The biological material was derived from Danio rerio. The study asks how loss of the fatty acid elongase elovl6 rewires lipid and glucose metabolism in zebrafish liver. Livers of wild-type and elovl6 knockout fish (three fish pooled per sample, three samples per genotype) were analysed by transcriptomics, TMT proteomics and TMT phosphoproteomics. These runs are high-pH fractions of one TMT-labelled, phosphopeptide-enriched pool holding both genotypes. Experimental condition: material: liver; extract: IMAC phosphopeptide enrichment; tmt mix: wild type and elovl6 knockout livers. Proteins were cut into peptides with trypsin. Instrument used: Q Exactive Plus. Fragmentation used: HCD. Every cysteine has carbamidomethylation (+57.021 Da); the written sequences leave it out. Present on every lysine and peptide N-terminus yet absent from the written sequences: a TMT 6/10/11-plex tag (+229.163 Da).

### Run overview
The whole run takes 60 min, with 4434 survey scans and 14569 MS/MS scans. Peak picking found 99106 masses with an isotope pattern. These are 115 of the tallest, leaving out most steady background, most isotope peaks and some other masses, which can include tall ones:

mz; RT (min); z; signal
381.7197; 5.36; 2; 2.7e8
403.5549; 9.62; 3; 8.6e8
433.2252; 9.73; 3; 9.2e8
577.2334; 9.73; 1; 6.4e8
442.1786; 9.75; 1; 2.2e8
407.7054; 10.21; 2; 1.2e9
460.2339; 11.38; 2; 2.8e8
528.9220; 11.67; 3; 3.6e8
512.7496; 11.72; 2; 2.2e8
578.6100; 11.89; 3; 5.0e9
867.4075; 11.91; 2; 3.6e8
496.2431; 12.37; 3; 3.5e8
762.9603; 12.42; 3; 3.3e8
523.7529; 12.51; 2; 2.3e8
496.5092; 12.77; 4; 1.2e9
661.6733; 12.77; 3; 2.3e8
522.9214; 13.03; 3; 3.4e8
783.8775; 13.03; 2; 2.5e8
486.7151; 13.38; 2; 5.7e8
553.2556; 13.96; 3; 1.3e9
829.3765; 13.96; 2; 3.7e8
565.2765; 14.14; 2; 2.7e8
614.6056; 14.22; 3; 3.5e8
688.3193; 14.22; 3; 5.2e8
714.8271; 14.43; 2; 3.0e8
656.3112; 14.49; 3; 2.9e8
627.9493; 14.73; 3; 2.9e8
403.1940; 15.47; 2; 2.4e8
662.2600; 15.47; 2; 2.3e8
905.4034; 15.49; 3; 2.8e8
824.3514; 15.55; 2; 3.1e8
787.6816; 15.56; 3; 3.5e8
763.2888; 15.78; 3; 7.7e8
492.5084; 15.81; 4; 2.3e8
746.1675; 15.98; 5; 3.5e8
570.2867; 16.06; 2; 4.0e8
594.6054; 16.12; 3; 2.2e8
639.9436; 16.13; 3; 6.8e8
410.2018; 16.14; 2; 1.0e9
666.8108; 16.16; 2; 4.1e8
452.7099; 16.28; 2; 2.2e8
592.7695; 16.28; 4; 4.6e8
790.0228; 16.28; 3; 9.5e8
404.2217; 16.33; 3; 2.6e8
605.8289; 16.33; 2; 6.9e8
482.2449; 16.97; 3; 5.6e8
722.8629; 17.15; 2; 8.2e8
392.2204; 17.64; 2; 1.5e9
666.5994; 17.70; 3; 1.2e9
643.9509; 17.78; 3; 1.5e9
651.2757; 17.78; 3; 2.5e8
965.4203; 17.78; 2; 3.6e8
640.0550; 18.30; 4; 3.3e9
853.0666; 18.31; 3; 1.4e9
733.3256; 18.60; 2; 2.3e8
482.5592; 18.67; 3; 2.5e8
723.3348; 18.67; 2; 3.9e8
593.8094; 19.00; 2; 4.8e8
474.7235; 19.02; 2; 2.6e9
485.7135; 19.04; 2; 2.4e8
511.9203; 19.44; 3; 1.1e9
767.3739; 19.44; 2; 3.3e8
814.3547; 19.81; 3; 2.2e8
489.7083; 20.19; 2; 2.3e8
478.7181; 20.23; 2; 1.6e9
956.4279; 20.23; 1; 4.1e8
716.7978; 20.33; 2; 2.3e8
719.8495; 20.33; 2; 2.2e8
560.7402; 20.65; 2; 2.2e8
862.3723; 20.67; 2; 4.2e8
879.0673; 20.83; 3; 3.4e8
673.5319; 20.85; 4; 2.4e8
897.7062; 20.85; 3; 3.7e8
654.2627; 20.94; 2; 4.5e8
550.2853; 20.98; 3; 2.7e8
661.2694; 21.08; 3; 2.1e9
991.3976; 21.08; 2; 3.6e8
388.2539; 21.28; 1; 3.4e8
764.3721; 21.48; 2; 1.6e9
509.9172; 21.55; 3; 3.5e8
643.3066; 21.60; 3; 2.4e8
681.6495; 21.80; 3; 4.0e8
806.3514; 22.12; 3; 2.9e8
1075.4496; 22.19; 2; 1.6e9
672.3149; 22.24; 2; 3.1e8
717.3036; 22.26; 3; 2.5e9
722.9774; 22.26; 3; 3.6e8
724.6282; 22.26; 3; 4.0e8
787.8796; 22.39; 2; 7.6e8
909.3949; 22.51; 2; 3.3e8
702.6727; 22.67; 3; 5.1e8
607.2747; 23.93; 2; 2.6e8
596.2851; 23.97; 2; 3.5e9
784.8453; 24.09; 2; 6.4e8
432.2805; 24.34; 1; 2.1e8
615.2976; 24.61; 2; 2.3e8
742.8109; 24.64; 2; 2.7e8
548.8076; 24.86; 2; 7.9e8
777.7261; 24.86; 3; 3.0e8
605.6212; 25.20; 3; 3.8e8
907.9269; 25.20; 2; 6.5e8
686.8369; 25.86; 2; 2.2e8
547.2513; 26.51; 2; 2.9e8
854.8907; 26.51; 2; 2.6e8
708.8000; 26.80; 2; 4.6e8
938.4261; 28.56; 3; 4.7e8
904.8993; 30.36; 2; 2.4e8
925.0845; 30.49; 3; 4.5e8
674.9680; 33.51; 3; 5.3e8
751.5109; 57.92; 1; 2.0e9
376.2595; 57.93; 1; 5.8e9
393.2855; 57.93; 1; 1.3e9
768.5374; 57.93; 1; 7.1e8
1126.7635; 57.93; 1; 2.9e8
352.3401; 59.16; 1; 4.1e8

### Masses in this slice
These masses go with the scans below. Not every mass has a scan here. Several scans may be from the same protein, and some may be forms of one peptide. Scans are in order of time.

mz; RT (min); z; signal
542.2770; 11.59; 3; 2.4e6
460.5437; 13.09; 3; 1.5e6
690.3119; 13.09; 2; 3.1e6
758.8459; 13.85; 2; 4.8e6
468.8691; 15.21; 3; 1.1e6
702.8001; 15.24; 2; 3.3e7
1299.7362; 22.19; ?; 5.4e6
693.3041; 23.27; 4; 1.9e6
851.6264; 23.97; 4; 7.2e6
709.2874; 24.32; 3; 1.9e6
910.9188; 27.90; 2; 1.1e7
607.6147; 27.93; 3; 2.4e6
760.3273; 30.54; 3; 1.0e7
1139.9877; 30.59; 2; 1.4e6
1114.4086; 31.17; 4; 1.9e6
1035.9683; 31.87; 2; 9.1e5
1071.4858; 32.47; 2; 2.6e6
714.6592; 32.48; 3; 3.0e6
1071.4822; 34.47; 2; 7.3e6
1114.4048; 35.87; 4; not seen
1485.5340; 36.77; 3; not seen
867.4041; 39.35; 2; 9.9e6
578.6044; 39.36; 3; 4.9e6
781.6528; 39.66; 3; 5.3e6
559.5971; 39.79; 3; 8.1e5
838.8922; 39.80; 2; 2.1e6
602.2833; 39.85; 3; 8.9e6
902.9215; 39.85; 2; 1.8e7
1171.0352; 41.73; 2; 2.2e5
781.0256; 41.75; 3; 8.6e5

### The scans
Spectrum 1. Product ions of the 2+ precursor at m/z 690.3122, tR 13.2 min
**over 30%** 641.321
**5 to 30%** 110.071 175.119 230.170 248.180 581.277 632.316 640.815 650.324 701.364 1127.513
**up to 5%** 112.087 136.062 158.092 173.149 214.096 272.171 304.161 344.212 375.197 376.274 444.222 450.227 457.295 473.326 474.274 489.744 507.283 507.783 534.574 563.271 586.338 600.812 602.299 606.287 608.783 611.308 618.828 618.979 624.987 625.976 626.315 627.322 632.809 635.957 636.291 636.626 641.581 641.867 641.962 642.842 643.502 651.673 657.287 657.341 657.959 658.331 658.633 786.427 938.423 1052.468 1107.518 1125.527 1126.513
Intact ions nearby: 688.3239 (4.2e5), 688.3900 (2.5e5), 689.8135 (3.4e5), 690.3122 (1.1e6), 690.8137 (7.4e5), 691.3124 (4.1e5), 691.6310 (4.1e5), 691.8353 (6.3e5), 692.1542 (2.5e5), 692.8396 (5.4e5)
Fragment matches:
y1 175.119
y2 304.161
y3 375.197
b1 344.212
b2 457.295
b3 586.338
b4 701.364
y1-NH3 158.092
y4-H3PO4 444.222
y5-H3PO4 581.277
y8-H3PO4 938.423
b7-H3PO4++ 489.744
b8-H3PO4 1107.518
parent-H3PO4++ 641.321
imm. H 110.071
imm. R-NH3 112.087
whole tag 230.170
Call: NIEDHS(+79.97)AER
Certainty: 99%
Runners-up: n/a

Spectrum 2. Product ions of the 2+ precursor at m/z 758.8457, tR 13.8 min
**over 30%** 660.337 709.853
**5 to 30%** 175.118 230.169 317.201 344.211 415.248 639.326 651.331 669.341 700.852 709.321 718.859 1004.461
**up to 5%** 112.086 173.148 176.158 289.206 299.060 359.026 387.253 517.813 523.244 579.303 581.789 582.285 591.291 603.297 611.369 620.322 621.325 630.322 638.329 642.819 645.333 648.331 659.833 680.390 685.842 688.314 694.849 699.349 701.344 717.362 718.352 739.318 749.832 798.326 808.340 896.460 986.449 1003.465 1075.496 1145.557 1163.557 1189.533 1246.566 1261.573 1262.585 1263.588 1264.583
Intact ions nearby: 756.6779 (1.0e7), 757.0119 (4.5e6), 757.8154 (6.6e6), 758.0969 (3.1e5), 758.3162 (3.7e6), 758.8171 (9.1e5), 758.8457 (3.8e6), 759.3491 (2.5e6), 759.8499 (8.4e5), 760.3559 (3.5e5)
Fragment matches:
y1 175.118
y5 523.244
y7 739.318
b1 344.211
b2 415.248
b4 611.369
y8-H3PO4 808.340
y10-H3PO4 1004.461
y11-H3PO4 1075.496
b5-H3PO4 680.390
b7-H3PO4 896.460
a2 387.253
parent-H3PO4++ 709.853
parent-H2O++ 749.832
imm. R-NH3 112.086
whole tag 230.169
Call: NAPVS(+79.97)SESSSSR
Certainty: 95%
Runners-up: n/a

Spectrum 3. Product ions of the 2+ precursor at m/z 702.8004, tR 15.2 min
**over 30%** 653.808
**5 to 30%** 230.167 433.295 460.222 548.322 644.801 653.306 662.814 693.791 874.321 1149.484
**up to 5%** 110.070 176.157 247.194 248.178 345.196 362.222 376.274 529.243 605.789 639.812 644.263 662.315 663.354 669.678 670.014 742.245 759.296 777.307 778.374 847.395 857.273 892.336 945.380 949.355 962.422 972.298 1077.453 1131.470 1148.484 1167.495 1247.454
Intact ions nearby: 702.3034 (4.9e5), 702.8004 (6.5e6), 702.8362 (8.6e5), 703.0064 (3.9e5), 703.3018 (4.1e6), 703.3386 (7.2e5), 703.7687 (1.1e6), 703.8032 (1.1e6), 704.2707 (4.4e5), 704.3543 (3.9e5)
Fragment matches:
y1 376.274
y2 433.295
y3 548.322
y4 663.354
y5 778.374
y6 945.380
b1 345.196
b2 460.222
b4 742.245
b5 857.273
b6 972.298
y6-H3PO4 847.395
y7-H3PO4 962.422
b3-H3PO4 529.243
b4-H3PO4 644.263
b5-H3PO4 759.296
b6-H3PO4 874.321
parent-H3PO4++ 653.808
parent-H2O++ 693.791
whole tag 230.167
Call: DDS(+79.97)DDDGK
Certainty: 99%
Runners-up: n/a

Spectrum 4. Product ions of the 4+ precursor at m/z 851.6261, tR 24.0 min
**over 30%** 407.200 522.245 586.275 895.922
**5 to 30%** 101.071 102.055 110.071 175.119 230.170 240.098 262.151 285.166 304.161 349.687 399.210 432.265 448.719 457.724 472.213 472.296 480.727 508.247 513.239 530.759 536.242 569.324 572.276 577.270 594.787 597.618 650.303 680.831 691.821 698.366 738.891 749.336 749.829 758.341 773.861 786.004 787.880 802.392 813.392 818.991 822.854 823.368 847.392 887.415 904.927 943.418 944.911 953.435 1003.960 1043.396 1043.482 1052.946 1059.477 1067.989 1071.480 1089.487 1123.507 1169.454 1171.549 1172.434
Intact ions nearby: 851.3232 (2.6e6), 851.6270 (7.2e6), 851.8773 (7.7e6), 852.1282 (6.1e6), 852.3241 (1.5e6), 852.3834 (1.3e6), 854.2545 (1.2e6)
Fragment matches:
y1 175.119
y2 304.161
y11++ 822.854
y13++ 944.911
y15++ 1052.946
b2 432.265
b3 569.324
b3++ 285.166
b4 698.366
b4++ 349.687
b5 813.392
b5++ 407.200
b6++ 457.724
b7 1043.482
b7++ 522.245
b8 1171.549
b8++ 586.275
b9++ 650.303
b11++ 758.341
y9-H3PO4++ 680.831
y11-H3PO4++ 773.861
y12-H3PO4++ 847.392
y13-H3PO4++ 895.922
y14-H3PO4++ 953.435
y15-H3PO4++ 1003.960
y16-H3PO4++ 1067.989
b6-H2O++ 448.719
b7-H2O++ 513.239
b8-H2O++ 577.270
b10-H2O++ 691.821
b11-H2O++ 749.336
b11-NH3++ 749.829
imm. Q 101.071
imm. E 102.055
imm. H 110.071
whole tag 230.170
Call: TTHEDTEQQTDPFGENKES(+79.97)EEEER
Certainty: 99%
Runners-up: n/a

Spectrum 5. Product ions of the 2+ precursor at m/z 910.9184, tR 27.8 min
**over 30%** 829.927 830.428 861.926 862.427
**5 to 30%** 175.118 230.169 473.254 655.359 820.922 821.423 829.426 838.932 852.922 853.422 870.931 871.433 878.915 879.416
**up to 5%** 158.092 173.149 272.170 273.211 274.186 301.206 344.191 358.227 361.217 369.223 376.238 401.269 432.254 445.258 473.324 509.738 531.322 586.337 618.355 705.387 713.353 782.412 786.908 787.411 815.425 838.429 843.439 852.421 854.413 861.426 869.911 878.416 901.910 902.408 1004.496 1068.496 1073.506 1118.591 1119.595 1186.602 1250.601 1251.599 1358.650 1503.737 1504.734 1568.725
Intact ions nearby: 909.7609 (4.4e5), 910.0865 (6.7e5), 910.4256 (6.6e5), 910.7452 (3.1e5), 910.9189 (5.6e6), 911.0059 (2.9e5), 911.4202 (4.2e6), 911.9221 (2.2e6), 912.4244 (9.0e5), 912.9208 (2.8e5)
Fragment matches:
y1 175.118
y2 274.186
y3 361.217
y4 432.254
y5 531.322
y6 618.355
y7 705.387
y8 852.421
y10 1068.496
b1 301.206
b2 358.227
b3 473.254
b4 586.337
y1-NH3 158.092
y3-NH3 344.191
y10-CH4SO 1004.496
y12-H3PO4 1250.601
b5-H3PO4 655.359
b7-H3PO4 871.433
a1 273.211
a3 445.258
parent-H3PO4++ 861.926
parent-CH4SO++ 878.915
parent-H2O++ 901.910
parent-NH3++ 902.408
whole tag 230.169
parent-H3PO4++ M+1 862.427
parent-CH4SO++ M+1 879.416
y12-H3PO4 M+1 1251.599
Call: AGDLS(+79.97)SEM(+15.99)SSVASVR
Certainty: 98%
Runners-up: n/a

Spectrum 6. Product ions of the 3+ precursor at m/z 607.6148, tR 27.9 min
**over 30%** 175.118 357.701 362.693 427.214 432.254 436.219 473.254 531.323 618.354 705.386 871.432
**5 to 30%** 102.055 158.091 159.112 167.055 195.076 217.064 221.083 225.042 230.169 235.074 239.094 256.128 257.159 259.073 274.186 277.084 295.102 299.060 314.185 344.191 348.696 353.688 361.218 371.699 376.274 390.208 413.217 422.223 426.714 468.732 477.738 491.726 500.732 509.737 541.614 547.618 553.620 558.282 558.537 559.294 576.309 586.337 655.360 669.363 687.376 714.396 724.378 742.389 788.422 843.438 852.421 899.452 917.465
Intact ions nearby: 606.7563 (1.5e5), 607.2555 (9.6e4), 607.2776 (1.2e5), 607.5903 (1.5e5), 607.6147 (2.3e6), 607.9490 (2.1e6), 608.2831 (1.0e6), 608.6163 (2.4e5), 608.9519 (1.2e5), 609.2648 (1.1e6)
The same neutral mass as scan 5, in a different charge state and at about the same time. Shared peaks include that scan's y1, y2, y3, y4, y5, y6, y7 and y8.
Fragment matches:
y1 175.118
y2 274.186
y3 361.218
y4 432.254
y5 531.323
y6 618.354
y7 705.386
y8 852.421
y8++ 426.714
b3 473.254
b4 586.337
y1-NH3 158.091
y2-NH3 257.159
y3-NH3 344.191
y7-H2O 687.376
y8-CH4SO 788.422
y9-CH4SO 917.465
b5-H3PO4 655.360
b6-H3PO4 742.389
b7-H3PO4 871.432
internal M(+15.99)S-H2O 217.064
internal M(+15.99)S 235.074
internal EM(+15.99)-H2O 259.073
internal EM(+15.99) 277.084
imm. E 102.055
whole tag 230.169
Call: AGDLS(+79.97)SEM(+15.99)SSVASVR
Certainty: 55%
Runners-up: AGDLSS(+79.97)EM(+15.99)SSVASVR, 45%

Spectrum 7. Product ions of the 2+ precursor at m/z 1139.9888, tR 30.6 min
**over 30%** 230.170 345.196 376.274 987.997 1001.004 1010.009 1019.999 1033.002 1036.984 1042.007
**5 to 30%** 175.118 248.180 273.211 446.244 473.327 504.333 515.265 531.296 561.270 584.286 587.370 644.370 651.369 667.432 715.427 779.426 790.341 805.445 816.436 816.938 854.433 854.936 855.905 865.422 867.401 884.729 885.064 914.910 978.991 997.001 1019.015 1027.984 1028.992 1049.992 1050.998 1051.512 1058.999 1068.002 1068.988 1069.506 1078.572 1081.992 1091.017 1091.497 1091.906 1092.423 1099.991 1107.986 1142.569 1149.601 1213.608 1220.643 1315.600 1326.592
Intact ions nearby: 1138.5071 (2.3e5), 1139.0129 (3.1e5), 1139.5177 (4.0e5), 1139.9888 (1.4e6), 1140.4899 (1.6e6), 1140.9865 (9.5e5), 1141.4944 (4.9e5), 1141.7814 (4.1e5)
Fragment matches:
y1 376.274
y2 504.333
y3 651.369
y4 779.426
y7 1142.569
y8 1213.608
b1 345.196
b2 446.244
y3-CH4SO 587.370
y4-CH4SO 715.427
y7-CH4SO 1078.572
y8-CH4SO 1149.601
y9-CH4SO 1220.643
b3-H3PO4 515.265
parent-CH4SO++ 1107.986
whole tag 230.170
Call: DTS(+79.97)SGS(+79.97)AAASFEQM(+15.99)QK
Certainty: 40%
Runners-up: DTS(+79.97)S(+79.97)GSAAASFEQM(+15.99)QK, 35%; DTSS(+79.97)GS(+79.97)AAASFEQM(+15.99)QK, 20%

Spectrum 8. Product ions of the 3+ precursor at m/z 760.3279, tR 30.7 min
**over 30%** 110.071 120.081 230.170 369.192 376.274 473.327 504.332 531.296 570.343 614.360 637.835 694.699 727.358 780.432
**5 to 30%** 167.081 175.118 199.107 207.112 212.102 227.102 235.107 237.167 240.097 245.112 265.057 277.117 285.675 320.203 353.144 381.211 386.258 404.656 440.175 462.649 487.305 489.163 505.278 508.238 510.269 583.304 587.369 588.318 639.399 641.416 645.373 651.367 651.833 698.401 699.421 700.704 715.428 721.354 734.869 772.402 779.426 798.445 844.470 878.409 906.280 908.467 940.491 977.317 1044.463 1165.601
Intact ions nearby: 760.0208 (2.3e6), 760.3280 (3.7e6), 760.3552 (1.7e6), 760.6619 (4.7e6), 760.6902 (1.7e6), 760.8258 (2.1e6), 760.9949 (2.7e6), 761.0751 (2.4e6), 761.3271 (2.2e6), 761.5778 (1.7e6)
Fragment matches:
y1 376.274
y2 504.332
y3 651.367
y4 779.426
y5 908.467
y2-NH3 487.305
y3-CH4SO 587.369
y4-CH4SO 715.428
y5-CH4SO 844.470
b6-H2O 906.280
b7-H2O 977.317
imm. F 120.081
whole tag 230.170
Call: DTS(+79.97)S(+79.97)GSAAASFEQM(+15.99)QK
Certainty: 45%
Runners-up: DT(+79.97)SS(+79.97)GSAAASFEQM(+15.99)QK, 20%; DT(+79.97)S(+79.97)SGSAAASFEQM(+15.99)QK, 20%

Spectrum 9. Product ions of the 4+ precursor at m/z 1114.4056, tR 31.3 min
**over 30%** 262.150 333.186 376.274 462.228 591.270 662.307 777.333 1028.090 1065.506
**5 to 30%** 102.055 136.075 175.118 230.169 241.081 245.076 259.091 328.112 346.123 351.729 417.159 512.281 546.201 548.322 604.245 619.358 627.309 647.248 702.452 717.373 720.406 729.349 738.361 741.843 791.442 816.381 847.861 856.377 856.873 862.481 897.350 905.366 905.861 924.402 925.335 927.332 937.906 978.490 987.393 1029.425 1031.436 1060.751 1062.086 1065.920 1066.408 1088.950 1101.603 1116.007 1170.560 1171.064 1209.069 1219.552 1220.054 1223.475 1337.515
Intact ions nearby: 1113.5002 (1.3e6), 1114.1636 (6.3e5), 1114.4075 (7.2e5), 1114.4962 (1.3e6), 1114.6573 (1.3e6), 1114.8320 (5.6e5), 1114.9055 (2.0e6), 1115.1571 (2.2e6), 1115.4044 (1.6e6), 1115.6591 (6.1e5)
Fragment matches:
y1 175.118
y2 262.150
y3 333.186
y4 462.228
y5 591.270
y6 662.307
y7 777.333
y8 924.402
b2 702.452
b2++ 351.729
b11++ 905.366
y11-H3PO4 1223.475
y13-H3PO4 1337.515
b5-H3PO4++ 512.281
b7-H3PO4++ 627.309
b9-H3PO4++ 741.843
b11-H3PO4++ 856.377
b12-H3PO4++ 937.906
internal EEAS 417.159
imm. E 102.055
imm. Y 136.075
whole tag 230.169
b11-H3PO4++ M+1 856.873
b11++ M+1 905.861
Call: KDHS(+79.97)DDDNDNDYGEDEEEEDDGGDS(+79.97)DFDAEEASR
Certainty: 99%
Runners-up: n/a

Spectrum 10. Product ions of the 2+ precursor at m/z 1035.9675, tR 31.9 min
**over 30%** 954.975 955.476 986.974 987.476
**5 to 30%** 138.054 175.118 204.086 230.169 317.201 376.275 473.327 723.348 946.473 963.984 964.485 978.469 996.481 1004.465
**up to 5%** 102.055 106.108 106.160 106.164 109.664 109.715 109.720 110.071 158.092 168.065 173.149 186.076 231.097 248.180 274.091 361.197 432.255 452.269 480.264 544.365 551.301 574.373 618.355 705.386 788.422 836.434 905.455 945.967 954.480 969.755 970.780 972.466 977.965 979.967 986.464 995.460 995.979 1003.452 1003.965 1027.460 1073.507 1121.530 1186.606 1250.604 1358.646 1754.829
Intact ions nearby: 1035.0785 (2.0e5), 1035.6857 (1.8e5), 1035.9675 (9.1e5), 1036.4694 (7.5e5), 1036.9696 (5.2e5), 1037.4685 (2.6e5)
Against scan 5, this peptide measures about 250.10 Da heavier. Shared peaks include that scan's y1, y4, y6 and y7. Shifted by that mass: scan 5's b1 to 551.301 (b3 here), b3 to 723.348 (b5 here), b4 to 836.434 (b6 here).
Fragment matches:
y1 175.118
y4 432.255
y6 618.355
y7 705.386
b1 317.201
b2 480.264
b3 551.301
b5 723.348
b6 836.434
y1-NH3 158.092
y8-CH4SO 788.422
y12-H3PO4 1250.604
b7-H3PO4 905.455
b9-H3PO4 1121.530
a2 452.269
parent-H3PO4++ 986.974
parent-CH4SO++ 1003.965
imm. E 102.055
whole tag 230.169
parent-H3PO4++ M+1 987.476
Call: SYAGDLS(+79.97)SEM(+15.99)SSVASVR
Certainty: 65%
Runners-up: SYAGDLSS(+79.97)EM(+15.99)SSVASVR, 35%

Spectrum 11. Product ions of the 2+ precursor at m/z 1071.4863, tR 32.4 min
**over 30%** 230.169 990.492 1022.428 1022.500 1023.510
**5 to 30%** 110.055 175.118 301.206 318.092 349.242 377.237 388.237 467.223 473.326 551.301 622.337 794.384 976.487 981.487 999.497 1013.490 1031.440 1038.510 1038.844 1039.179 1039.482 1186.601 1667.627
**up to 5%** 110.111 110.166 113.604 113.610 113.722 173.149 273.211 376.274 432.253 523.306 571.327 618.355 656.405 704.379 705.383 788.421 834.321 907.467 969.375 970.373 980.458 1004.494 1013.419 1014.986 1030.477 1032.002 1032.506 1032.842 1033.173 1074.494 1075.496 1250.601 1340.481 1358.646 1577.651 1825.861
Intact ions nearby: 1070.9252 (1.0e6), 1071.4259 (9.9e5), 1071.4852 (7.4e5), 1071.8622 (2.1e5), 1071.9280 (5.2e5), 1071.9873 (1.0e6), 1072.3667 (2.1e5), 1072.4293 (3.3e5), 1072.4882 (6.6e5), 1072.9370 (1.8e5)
Compared with scan 5, this peptide measures about 321.14 Da heavier. The peaks in common include scan 5's b1, y1, y4, y6 and y7. Shifted by that mass: scan 5's b3 to 794.384 (b6 here), b4 to 907.467 (b7 here).
Fragment matches:
y1 175.118
y4 432.253
y6 618.355
y7 705.383
b1 301.206
b2 388.237
b3 551.301
b4 622.337
b6 794.384
b7 907.467
y8-CH4SO 788.421
y10-CH4SO 1004.494
y12-H3PO4 1250.601
b8-H3PO4 976.487
a1 273.211
a3 523.306
parent-H3PO4++ 1022.500
parent-CH4SO++ 1039.482
whole tag 230.169
Call: ASYAGDLS(+79.97)SEM(+15.99)SSVASVR
Certainty: 70%
Runners-up: ASYAGDLSS(+79.97)EM(+15.99)SSVASVR, 25%

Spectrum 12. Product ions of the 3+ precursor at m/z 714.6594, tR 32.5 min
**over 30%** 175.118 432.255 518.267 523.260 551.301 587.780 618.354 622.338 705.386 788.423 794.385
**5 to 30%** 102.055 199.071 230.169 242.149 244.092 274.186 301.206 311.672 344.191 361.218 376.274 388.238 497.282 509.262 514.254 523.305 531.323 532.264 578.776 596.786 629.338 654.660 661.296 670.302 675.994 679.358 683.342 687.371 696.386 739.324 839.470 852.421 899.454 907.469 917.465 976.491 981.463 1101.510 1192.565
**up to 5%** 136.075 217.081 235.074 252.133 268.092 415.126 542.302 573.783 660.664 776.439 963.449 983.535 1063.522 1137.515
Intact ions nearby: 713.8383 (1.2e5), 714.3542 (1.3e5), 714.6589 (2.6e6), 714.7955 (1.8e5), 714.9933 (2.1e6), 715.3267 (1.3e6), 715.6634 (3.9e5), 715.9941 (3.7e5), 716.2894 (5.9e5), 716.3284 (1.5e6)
Relative to scan 5, the neutral mass is about 321.13 Da heavier. The peaks in common include that scan's y1, y2, y3, y4, y5, y6, y7 and y8. Shifted by that mass: that scan's b2 to 679.358 (b5 here), b3 to 794.385 (b6 here), b4 to 907.469 (b7 here).
Fragment matches:
y1 175.118
y2 274.186
y3 361.218
y4 432.255
y5 531.323
y6 618.354
y7 705.386
y8 852.421
y9 981.463
b1 301.206
b2 388.238
b3 551.301
b4 622.338
b5 679.358
b6 794.385
b7 907.469
y3-NH3 344.191
y7-H2O 687.371
y8-CH4SO 788.423
y9-CH4SO 917.465
y9-H2O 963.449
y11-H3PO4 1137.515
b8-H2O 976.491
b9-H3PO4 1063.522
b10-H3PO4 1192.565
a3 523.305
internal M(+15.99)S 235.074
internal AGD 244.092
imm. E 102.055
imm. Y 136.075
whole tag 230.169
Call: ASYAGDLSS(+79.97)EM(+15.99)SSVASVR
Certainty: 80%
Runners-up: ASYAGDLS(+79.97)SEM(+15.99)SSVASVR, 20%

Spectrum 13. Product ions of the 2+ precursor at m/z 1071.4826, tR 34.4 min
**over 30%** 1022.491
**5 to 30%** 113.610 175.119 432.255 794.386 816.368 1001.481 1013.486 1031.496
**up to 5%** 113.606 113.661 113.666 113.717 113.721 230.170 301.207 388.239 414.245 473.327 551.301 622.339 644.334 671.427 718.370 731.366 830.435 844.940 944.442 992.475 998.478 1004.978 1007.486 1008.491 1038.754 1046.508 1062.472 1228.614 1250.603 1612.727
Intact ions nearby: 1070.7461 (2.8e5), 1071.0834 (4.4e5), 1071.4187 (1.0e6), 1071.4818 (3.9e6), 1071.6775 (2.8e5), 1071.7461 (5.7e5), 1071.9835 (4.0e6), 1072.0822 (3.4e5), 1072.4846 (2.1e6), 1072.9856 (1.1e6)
Fragment matches:
y1 175.119
y4 432.255
b1 301.207
b2 388.239
b3 551.301
b4 622.339
b6 794.386
y4-H2O 414.245
y12-H3PO4 1250.603
b14-H3PO4 1612.727
parent-H3PO4++ 1022.491
parent-H2O++ 1062.472
whole tag 230.170
Call: ASYAGDLS(+79.97)SEM(+15.99)SSVASVR
Certainty: 25%
Runners-up: ASYAGDLSS(+79.97)EM(+15.99)SSVASVR, 20%; ASYAGDLSSEM(+15.99)SS(+79.97)VASVR, 20%; ASYAGDLSSEM(+15.99)S(+79.97)SVASVR, 20%

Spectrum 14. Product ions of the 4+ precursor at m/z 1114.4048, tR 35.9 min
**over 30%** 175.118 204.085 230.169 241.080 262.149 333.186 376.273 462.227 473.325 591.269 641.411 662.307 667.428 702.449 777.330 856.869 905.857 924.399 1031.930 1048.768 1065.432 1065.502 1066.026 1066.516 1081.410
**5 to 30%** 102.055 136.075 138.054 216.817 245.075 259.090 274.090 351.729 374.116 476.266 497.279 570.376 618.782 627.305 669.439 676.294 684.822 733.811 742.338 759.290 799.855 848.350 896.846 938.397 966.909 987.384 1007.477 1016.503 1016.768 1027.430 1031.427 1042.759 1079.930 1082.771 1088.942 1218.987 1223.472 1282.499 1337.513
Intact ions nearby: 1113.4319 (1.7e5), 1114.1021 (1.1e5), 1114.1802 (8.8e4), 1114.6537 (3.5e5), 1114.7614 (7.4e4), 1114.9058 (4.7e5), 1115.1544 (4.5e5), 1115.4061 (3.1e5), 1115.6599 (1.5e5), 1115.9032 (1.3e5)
Same precursor as scan 9, but 5 min later. Shared peaks include that scan's y1, y2, y3, y4, y5, y6, y7 and y8.
Fragment matches:
y1 175.118
y2 262.149
y3 333.186
y4 462.227
y5 591.269
y6 662.307
y7 777.330
y8 924.399
b2 702.449
b2++ 351.729
b6++ 618.782
b7++ 676.294
b14++ 1079.930
y11-H3PO4 1223.472
y13-H3PO4 1337.513
b7-H3PO4++ 627.305
b11-NH3++ 896.846
internal EDE 374.116
imm. E 102.055
imm. Y 136.075
whole tag 230.169
Call: KDHS(+79.97)DDDNDNDYGEDEEEEDDGGDS(+79.97)DFDAEEASR
Certainty: 90%
Runners-up: n/a

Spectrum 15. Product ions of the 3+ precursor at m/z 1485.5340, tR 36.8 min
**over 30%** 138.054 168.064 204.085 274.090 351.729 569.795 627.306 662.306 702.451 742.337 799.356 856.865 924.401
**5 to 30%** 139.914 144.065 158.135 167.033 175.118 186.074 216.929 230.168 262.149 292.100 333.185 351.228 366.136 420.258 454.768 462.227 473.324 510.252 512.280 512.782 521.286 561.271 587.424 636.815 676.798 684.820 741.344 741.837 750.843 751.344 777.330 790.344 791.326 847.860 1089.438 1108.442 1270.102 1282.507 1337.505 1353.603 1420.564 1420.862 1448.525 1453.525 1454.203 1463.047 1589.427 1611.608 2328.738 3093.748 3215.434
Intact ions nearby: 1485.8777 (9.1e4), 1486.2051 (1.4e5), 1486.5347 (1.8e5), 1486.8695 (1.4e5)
The same neutral mass as scan 14, in a different charge state. Recurring here: scan 14's b2++, y1, y2, y3, y4, y6, y7 and y8.
Fragment matches:
y1 175.118
y2 262.149
y3 333.185
y4 462.227
y6 662.306
y7 777.330
y8 924.401
b1 587.424
b2 702.451
b2++ 351.729
b3++ 420.258
b5++ 561.271
y10-H3PO4 1108.442
y13-H3PO4 1337.505
b4-H3PO4++ 454.768
b5-H3PO4++ 512.280
b6-H3PO4++ 569.795
b7-H3PO4++ 627.306
b9-H3PO4++ 741.837
whole tag 230.168
b5-H3PO4++ M+1 512.782
b9-H3PO4++ M+1 742.337
Call: KDHS(+79.97)DDDNDNDYGEDEEEEDDGGDS(+79.97)DFDAEEASR
Certainty: 99%
Runners-up: n/a

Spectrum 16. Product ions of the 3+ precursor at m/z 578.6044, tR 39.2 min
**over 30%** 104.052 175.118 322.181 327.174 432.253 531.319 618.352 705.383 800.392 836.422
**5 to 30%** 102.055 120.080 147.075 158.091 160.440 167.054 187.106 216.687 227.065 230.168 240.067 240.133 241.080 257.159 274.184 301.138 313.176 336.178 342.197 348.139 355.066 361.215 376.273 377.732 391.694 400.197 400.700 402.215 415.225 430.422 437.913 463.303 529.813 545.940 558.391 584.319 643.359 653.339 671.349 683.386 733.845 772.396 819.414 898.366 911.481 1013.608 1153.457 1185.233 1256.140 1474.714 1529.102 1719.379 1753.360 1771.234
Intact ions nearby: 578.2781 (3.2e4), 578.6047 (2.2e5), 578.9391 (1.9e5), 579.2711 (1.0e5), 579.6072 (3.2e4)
Compared with scan 5, this peptide measures about 87.03 Da lighter. Recurring here: that scan's y1, y2, y3, y4, y5, y6 and y7.
Fragment matches:
y1 175.118
y2 274.184
y3 361.215
y4 432.253
y5 531.319
y6 618.352
y7 705.383
y8 836.422
b2 402.215
b6 898.366
y1-NH3 158.091
y2-NH3 257.159
y4-NH3 415.225
b4-H3PO4 584.319
b5-H3PO4 671.349
b6-H3PO4 800.392
parent-H3PO4+++ 545.940
internal SV 187.106
imm. E 102.055
imm. M 104.052
whole tag 230.168
Call: GDLS(+79.97)SEMSSVASVR
Certainty: 75%
Runners-up: GDLSS(+79.97)EMSSVASVR, 25%

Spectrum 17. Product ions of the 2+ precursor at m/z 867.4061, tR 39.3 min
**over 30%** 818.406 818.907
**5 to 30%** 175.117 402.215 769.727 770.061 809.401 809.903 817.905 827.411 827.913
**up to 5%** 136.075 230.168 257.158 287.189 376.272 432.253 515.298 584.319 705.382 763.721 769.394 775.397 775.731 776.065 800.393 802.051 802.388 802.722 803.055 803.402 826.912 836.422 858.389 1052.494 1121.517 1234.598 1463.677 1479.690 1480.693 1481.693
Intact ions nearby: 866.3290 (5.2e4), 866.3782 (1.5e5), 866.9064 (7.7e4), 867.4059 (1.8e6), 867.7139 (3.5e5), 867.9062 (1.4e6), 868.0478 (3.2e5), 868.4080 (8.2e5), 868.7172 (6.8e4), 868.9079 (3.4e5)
Against scan 5, this peptide measures about 87.02 Da lighter. Shared peaks include that scan's y1, y4 and y7.
Fragment matches:
y1 175.117
y4 432.253
y7 705.382
y8 836.422
y10 1052.494
b1 287.189
b2 402.215
b3 515.298
y2-NH3 257.158
y11-H3PO4 1121.517
y12-H3PO4 1234.598
b4-H3PO4 584.319
b6-H3PO4 800.393
parent-H3PO4++ 818.406
parent-H2O++ 858.389
whole tag 230.168
parent-H3PO4++ M+1 818.907
Call: GDLS(+79.97)SEMSSVASVR
Certainty: 95%
Runners-up: n/a

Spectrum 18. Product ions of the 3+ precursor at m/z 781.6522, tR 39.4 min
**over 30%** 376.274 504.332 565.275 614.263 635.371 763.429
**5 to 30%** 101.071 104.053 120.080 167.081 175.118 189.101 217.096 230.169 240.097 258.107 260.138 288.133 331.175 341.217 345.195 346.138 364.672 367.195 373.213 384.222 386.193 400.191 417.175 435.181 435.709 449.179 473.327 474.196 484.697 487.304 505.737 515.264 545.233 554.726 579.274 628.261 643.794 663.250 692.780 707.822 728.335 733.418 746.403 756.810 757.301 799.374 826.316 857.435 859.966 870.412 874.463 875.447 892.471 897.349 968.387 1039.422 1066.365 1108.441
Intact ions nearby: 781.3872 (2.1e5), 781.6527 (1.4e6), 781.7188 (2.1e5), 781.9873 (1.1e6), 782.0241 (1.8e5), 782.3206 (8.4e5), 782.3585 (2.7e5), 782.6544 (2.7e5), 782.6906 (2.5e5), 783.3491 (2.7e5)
Fragment matches:
y1 376.274
y2 504.332
y3 635.371
y4 763.429
y5 892.471
b1 345.195
b8 1066.365
y2-NH3 487.304
y4-NH3 746.403
y5-H2O 874.463
y5-NH3 875.447
b3-H3PO4 515.264
b6-H3PO4 826.316
b7-H3PO4 897.349
b8-H3PO4 968.387
b9-H3PO4 1039.422
internal EQ-H2O 240.097
internal EQ 258.107
imm. Q 101.071
imm. M 104.053
imm. F 120.080
whole tag 230.169
Call: DTS(+79.97)SGS(+79.97)AAAS(+79.97)FEQMQK
Certainty: 50%
Runners-up: DTSS(+79.97)GS(+79.97)AAAS(+79.97)FEQMQK, 25%; DT(+79.97)SSGS(+79.97)AAAS(+79.97)FEQMQK, 15%; DTS(+79.97)S(+79.97)GSAAAS(+79.97)FEQMQK, 5%

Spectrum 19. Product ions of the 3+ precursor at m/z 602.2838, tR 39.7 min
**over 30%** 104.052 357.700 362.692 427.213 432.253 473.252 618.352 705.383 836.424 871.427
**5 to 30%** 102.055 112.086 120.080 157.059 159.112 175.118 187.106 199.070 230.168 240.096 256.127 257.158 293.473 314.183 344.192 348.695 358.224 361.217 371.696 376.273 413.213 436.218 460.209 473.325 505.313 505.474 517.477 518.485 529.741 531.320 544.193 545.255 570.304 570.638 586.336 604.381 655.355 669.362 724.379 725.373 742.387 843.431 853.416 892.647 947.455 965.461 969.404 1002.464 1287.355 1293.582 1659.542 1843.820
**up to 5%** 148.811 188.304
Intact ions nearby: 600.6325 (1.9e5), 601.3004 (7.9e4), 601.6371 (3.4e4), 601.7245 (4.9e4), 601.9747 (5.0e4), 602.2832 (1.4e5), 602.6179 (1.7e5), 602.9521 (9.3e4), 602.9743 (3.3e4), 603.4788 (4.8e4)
Against scan 5, the neutral mass is about 15.99 Da lighter. The peaks in common include that scan's b3, b4, y1, y3, y4, y5, y6 and y7. Shifted by that mass: scan 5's y8 to 836.424.
Fragment matches:
y1 175.118
y3 361.217
y4 432.253
y5 531.320
y6 618.352
y7 705.383
y8 836.424
y9 965.461
b2 358.224
b3 473.252
b4 586.336
b7 969.404
y2-NH3 257.158
y3-NH3 344.192
y9-H2O 947.455
b5-H3PO4 655.355
b6-H3PO4 742.387
b7-H3PO4 871.427
b8-H3PO4 1002.464
internal SV-CO 159.112
internal SV 187.106
imm. E 102.055
imm. M 104.052
imm. R-NH3 112.086
whole tag 230.168
Call: AGDLS(+79.97)SEMSSVASVR
Certainty: 65%
Runners-up: AGDLSS(+79.97)EMSSVASVR, 30%

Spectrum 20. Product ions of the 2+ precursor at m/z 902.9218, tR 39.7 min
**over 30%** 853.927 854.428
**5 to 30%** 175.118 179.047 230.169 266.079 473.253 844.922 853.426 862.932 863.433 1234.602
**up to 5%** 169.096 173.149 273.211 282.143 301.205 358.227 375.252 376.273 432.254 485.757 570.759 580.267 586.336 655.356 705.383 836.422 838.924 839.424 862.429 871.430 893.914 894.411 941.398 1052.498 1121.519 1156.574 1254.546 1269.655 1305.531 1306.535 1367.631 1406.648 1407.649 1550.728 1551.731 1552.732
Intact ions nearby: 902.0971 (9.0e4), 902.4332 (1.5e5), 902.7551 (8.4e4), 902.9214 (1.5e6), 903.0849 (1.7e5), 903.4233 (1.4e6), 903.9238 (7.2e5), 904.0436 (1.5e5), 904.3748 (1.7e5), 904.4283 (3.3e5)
Relative to scan 5, the neutral mass is about 15.99 Da lighter. Shared peaks include that scan's b1, b2, b3, b4, y1, y4 and y7. Shifted by that mass: that scan's y8 to 836.422, y10 to 1052.498.
Fragment matches:
y1 175.118
y4 432.254
y7 705.383
y8 836.422
y10 1052.498
b1 301.205
b2 358.227
b3 473.253
b4 586.336
y11-H3PO4 1121.519
y12-H3PO4 1234.602
y14-H3PO4 1406.648
b5-H3PO4 655.356
b7-H3PO4 871.430
a1 273.211
parent-H3PO4++ 853.927
parent-H2O++ 893.914
whole tag 230.169
parent-H3PO4++ M+1 854.428
parent-H2O++ M+1 894.411
y14-H3PO4 M+1 1407.649
Call: AGDLS(+79.97)SEMSSVASVR
Certainty: 98%
Runners-up: n/a

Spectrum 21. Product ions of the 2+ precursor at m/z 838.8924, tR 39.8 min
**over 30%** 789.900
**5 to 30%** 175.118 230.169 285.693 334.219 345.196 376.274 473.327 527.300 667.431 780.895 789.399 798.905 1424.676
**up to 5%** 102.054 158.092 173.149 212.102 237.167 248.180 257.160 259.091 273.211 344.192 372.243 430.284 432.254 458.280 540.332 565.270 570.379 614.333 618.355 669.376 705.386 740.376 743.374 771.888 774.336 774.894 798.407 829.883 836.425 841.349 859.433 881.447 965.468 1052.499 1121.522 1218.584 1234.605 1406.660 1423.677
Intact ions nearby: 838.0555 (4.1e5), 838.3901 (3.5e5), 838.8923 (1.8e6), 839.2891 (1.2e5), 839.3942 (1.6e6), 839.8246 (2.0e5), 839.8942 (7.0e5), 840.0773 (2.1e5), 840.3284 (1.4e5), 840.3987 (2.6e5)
Compared with scan 17, this peptide measures about 57.03 Da lighter. The peaks in common include scan 17's y1, y4, y7, y8 and y10. Shifted by that mass: scan 17's b2 to 345.196 (b1 here), b3 to 458.280 (b2 here).
Fragment matches:
y1 175.118
y4 432.254
y6 618.355
y7 705.386
y8 836.425
y9 965.468
y10 1052.499
b1 345.196
b2 458.280
b5 841.349
y1-NH3 158.092
y2-NH3 257.160
y3-NH3 344.192
y11-H3PO4 1121.522
y12-H3PO4 1234.605
b3-H3PO4 527.300
b4-H3PO4 614.333
b5-H3PO4 743.374
b10-H3PO4 1218.584
a2 430.284
parent-H3PO4++ 789.900
parent-H2O++ 829.883
imm. E 102.054
whole tag 230.169
Call: DLS(+79.97)SEMSSVASVR
Certainty: 99%
Runners-up: n/a

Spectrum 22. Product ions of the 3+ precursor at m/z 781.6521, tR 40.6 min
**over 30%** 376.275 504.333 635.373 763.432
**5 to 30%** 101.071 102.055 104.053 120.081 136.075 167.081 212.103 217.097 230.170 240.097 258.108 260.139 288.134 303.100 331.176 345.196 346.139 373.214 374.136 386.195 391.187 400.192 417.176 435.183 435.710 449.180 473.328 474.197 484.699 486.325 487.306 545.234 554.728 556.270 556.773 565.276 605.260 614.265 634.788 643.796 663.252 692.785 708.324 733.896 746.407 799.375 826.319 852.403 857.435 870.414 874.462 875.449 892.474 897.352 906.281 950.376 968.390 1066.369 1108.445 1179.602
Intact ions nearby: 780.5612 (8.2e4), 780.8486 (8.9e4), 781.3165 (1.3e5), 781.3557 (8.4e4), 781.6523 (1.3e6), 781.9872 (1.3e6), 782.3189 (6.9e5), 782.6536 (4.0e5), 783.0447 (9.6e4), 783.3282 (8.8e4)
Fragment matches:
y1 376.275
y2 504.333
y3 635.373
y4 763.432
y5 892.474
b1 345.196
b8 1066.369
y2-H2O 486.325
y2-NH3 487.306
y4-NH3 746.407
y5-H2O 874.462
y5-NH3 875.449
y8-H3PO4 1179.602
b6-H3PO4 826.319
b6-H2O 906.281
b7-H3PO4 897.352
b8-H3PO4 968.390
internal EQ-H2O 240.097
internal EQ 258.108
imm. Q 101.071
imm. E 102.055
imm. M 104.053
imm. F 120.081
whole tag 230.170
Call: DTS(+79.97)S(+79.97)GSAAAS(+79.97)FEQMQK
Certainty: 35%
Runners-up: DTS(+79.97)SGS(+79.97)AAAS(+79.97)FEQMQK, 15%; DT(+79.97)SS(+79.97)GSAAAS(+79.97)FEQMQK, 15%; DTSS(+79.97)GS(+79.97)AAAS(+79.97)FEQMQK, 15%

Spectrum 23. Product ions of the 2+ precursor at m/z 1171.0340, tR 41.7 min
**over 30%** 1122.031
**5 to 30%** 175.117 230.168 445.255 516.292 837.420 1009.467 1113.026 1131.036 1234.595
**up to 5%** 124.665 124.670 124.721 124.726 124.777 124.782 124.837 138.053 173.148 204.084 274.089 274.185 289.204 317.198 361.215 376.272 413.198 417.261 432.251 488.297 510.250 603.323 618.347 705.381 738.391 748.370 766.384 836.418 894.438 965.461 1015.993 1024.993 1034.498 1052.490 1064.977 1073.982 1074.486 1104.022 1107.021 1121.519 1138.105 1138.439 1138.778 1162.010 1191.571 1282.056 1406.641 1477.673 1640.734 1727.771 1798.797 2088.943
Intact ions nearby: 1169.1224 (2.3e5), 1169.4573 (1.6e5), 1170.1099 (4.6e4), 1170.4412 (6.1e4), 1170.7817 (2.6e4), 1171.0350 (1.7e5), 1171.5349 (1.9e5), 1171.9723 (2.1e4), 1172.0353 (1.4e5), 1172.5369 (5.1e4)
Compared with scan 20, this peptide measures about 536.22 Da heavier. Recurring here: that scan's y1, y4, y7, y8 and y10. Shifted by that mass: scan 20's b1 to 837.420 (b6 here), b2 to 894.438 (b7 here), b3 to 1009.467 (b8 here).
Fragment matches:
y1 175.117
y2 274.185
y3 361.215
y4 432.251
y6 618.347
y7 705.381
y8 836.418
y9 965.461
y10 1052.490
b1 317.198
b2 445.255
b3 516.292
b4 603.323
b5 766.384
b6 837.420
b7 894.438
b8 1009.467
y11-H3PO4 1121.519
y12-H3PO4 1234.595
y14-H3PO4 1406.641
y15-H3PO4 1477.673
y16-H3PO4 1640.734
y17-H3PO4 1727.771
y18-H3PO4 1798.797
b5-H2O 748.370
b10-H3PO4 1191.571
a1 289.204
a2 417.261
a3 488.297
a5 738.391
parent-H3PO4++ 1122.031
parent-H2O++ 1162.010
whole tag 230.168
Call: SQASYAGDLS(+79.97)SEMSSVASVR
Certainty: 95%
Runners-up: n/a

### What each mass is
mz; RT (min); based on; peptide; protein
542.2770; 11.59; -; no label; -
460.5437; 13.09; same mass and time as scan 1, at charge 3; NIEDHS(+79.97)AER; vtg1
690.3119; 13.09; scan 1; NIEDHS(+79.97)AER; vtg1
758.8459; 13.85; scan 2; NAPVS(+79.97)SESSSSR; vtg1
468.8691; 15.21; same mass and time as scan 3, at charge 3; DDS(+79.97)DDDGK; nucks1b
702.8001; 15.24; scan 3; DDS(+79.97)DDDGK; nucks1b
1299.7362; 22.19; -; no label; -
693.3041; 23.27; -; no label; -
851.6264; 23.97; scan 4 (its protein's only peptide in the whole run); TTHEDTEQQTDPFGENKES(+79.97)EEEER; Uncharacterized protein (A0AC58J4K9) (rests on one peptide)
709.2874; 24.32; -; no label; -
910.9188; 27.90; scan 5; AGDLS(+79.97)SEM(+15.99)SSVASVR; vtg1
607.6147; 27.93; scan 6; AGDLS(+79.97)SEM(+15.99)SSVASVR (site uncertain); vtg1
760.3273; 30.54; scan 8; DTS(+79.97)S(+79.97)GSAAASFEQM(+15.99)QK (site uncertain); vtg1
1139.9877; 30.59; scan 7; DTS(+79.97)SGS(+79.97)AAASFEQM(+15.99)QK (site uncertain); vtg1
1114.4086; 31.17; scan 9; KDHS(+79.97)DDDNDNDYGEDEEEEDDGGDS(+79.97)DFDAEEASR; nucks1b
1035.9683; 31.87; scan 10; SYAGDLS(+79.97)SEM(+15.99)SSVASVR (site uncertain); vtg1
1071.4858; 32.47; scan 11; ASYAGDLS(+79.97)SEM(+15.99)SSVASVR (site uncertain); vtg1
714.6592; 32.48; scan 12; ASYAGDLSS(+79.97)EM(+15.99)SSVASVR (site uncertain); vtg1
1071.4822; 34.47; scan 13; ASYAGDLS(+79.97)SEM(+15.99)SSVASVR (site uncertain); vtg1
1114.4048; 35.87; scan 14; KDHS(+79.97)DDDNDNDYGEDEEEEDDGGDS(+79.97)DFDAEEASR; nucks1b
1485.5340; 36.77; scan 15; KDHS(+79.97)DDDNDNDYGEDEEEEDDGGDS(+79.97)DFDAEEASR; nucks1b
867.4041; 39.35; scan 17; GDLS(+79.97)SEMSSVASVR; vtg1
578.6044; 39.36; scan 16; GDLS(+79.97)SEMSSVASVR (site uncertain); vtg1
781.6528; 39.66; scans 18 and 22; DTS(+79.97)SGS(+79.97)AAAS(+79.97)FEQMQK (site uncertain); vtg1
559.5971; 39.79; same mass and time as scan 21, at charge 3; DLS(+79.97)SEMSSVASVR; vtg1
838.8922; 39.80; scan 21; DLS(+79.97)SEMSSVASVR; vtg1
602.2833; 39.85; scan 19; AGDLS(+79.97)SEMSSVASVR (site uncertain); vtg1
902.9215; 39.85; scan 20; AGDLS(+79.97)SEMSSVASVR; vtg1
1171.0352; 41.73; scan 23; SQASYAGDLS(+79.97)SEMSSVASVR; vtg1
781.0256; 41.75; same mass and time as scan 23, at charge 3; SQASYAGDLS(+79.97)SEMSSVASVR; vtg1

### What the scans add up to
- Scans 1, 2, 5, 6, 7, 8, 10, 11, 12, 13, 16, 17, 18, 19, 20, 21 and 23: 9 peptides of Vitellogenin 1 (vtg1, Q1LWN2). These scans cover residues 921-929, 942-961, 1067-1078 and 1142-1157 of its 1362 residues. Scan 22 may belong here too.
- Scans 3, 9, 14 and 15: 2 peptides of Nuclear ubiquitous casein and cyclin-dependent kinase substrate 1b (nucks1b, A6H8R5). These scans cover residues 51-84 and 97-104 of its 300 residues.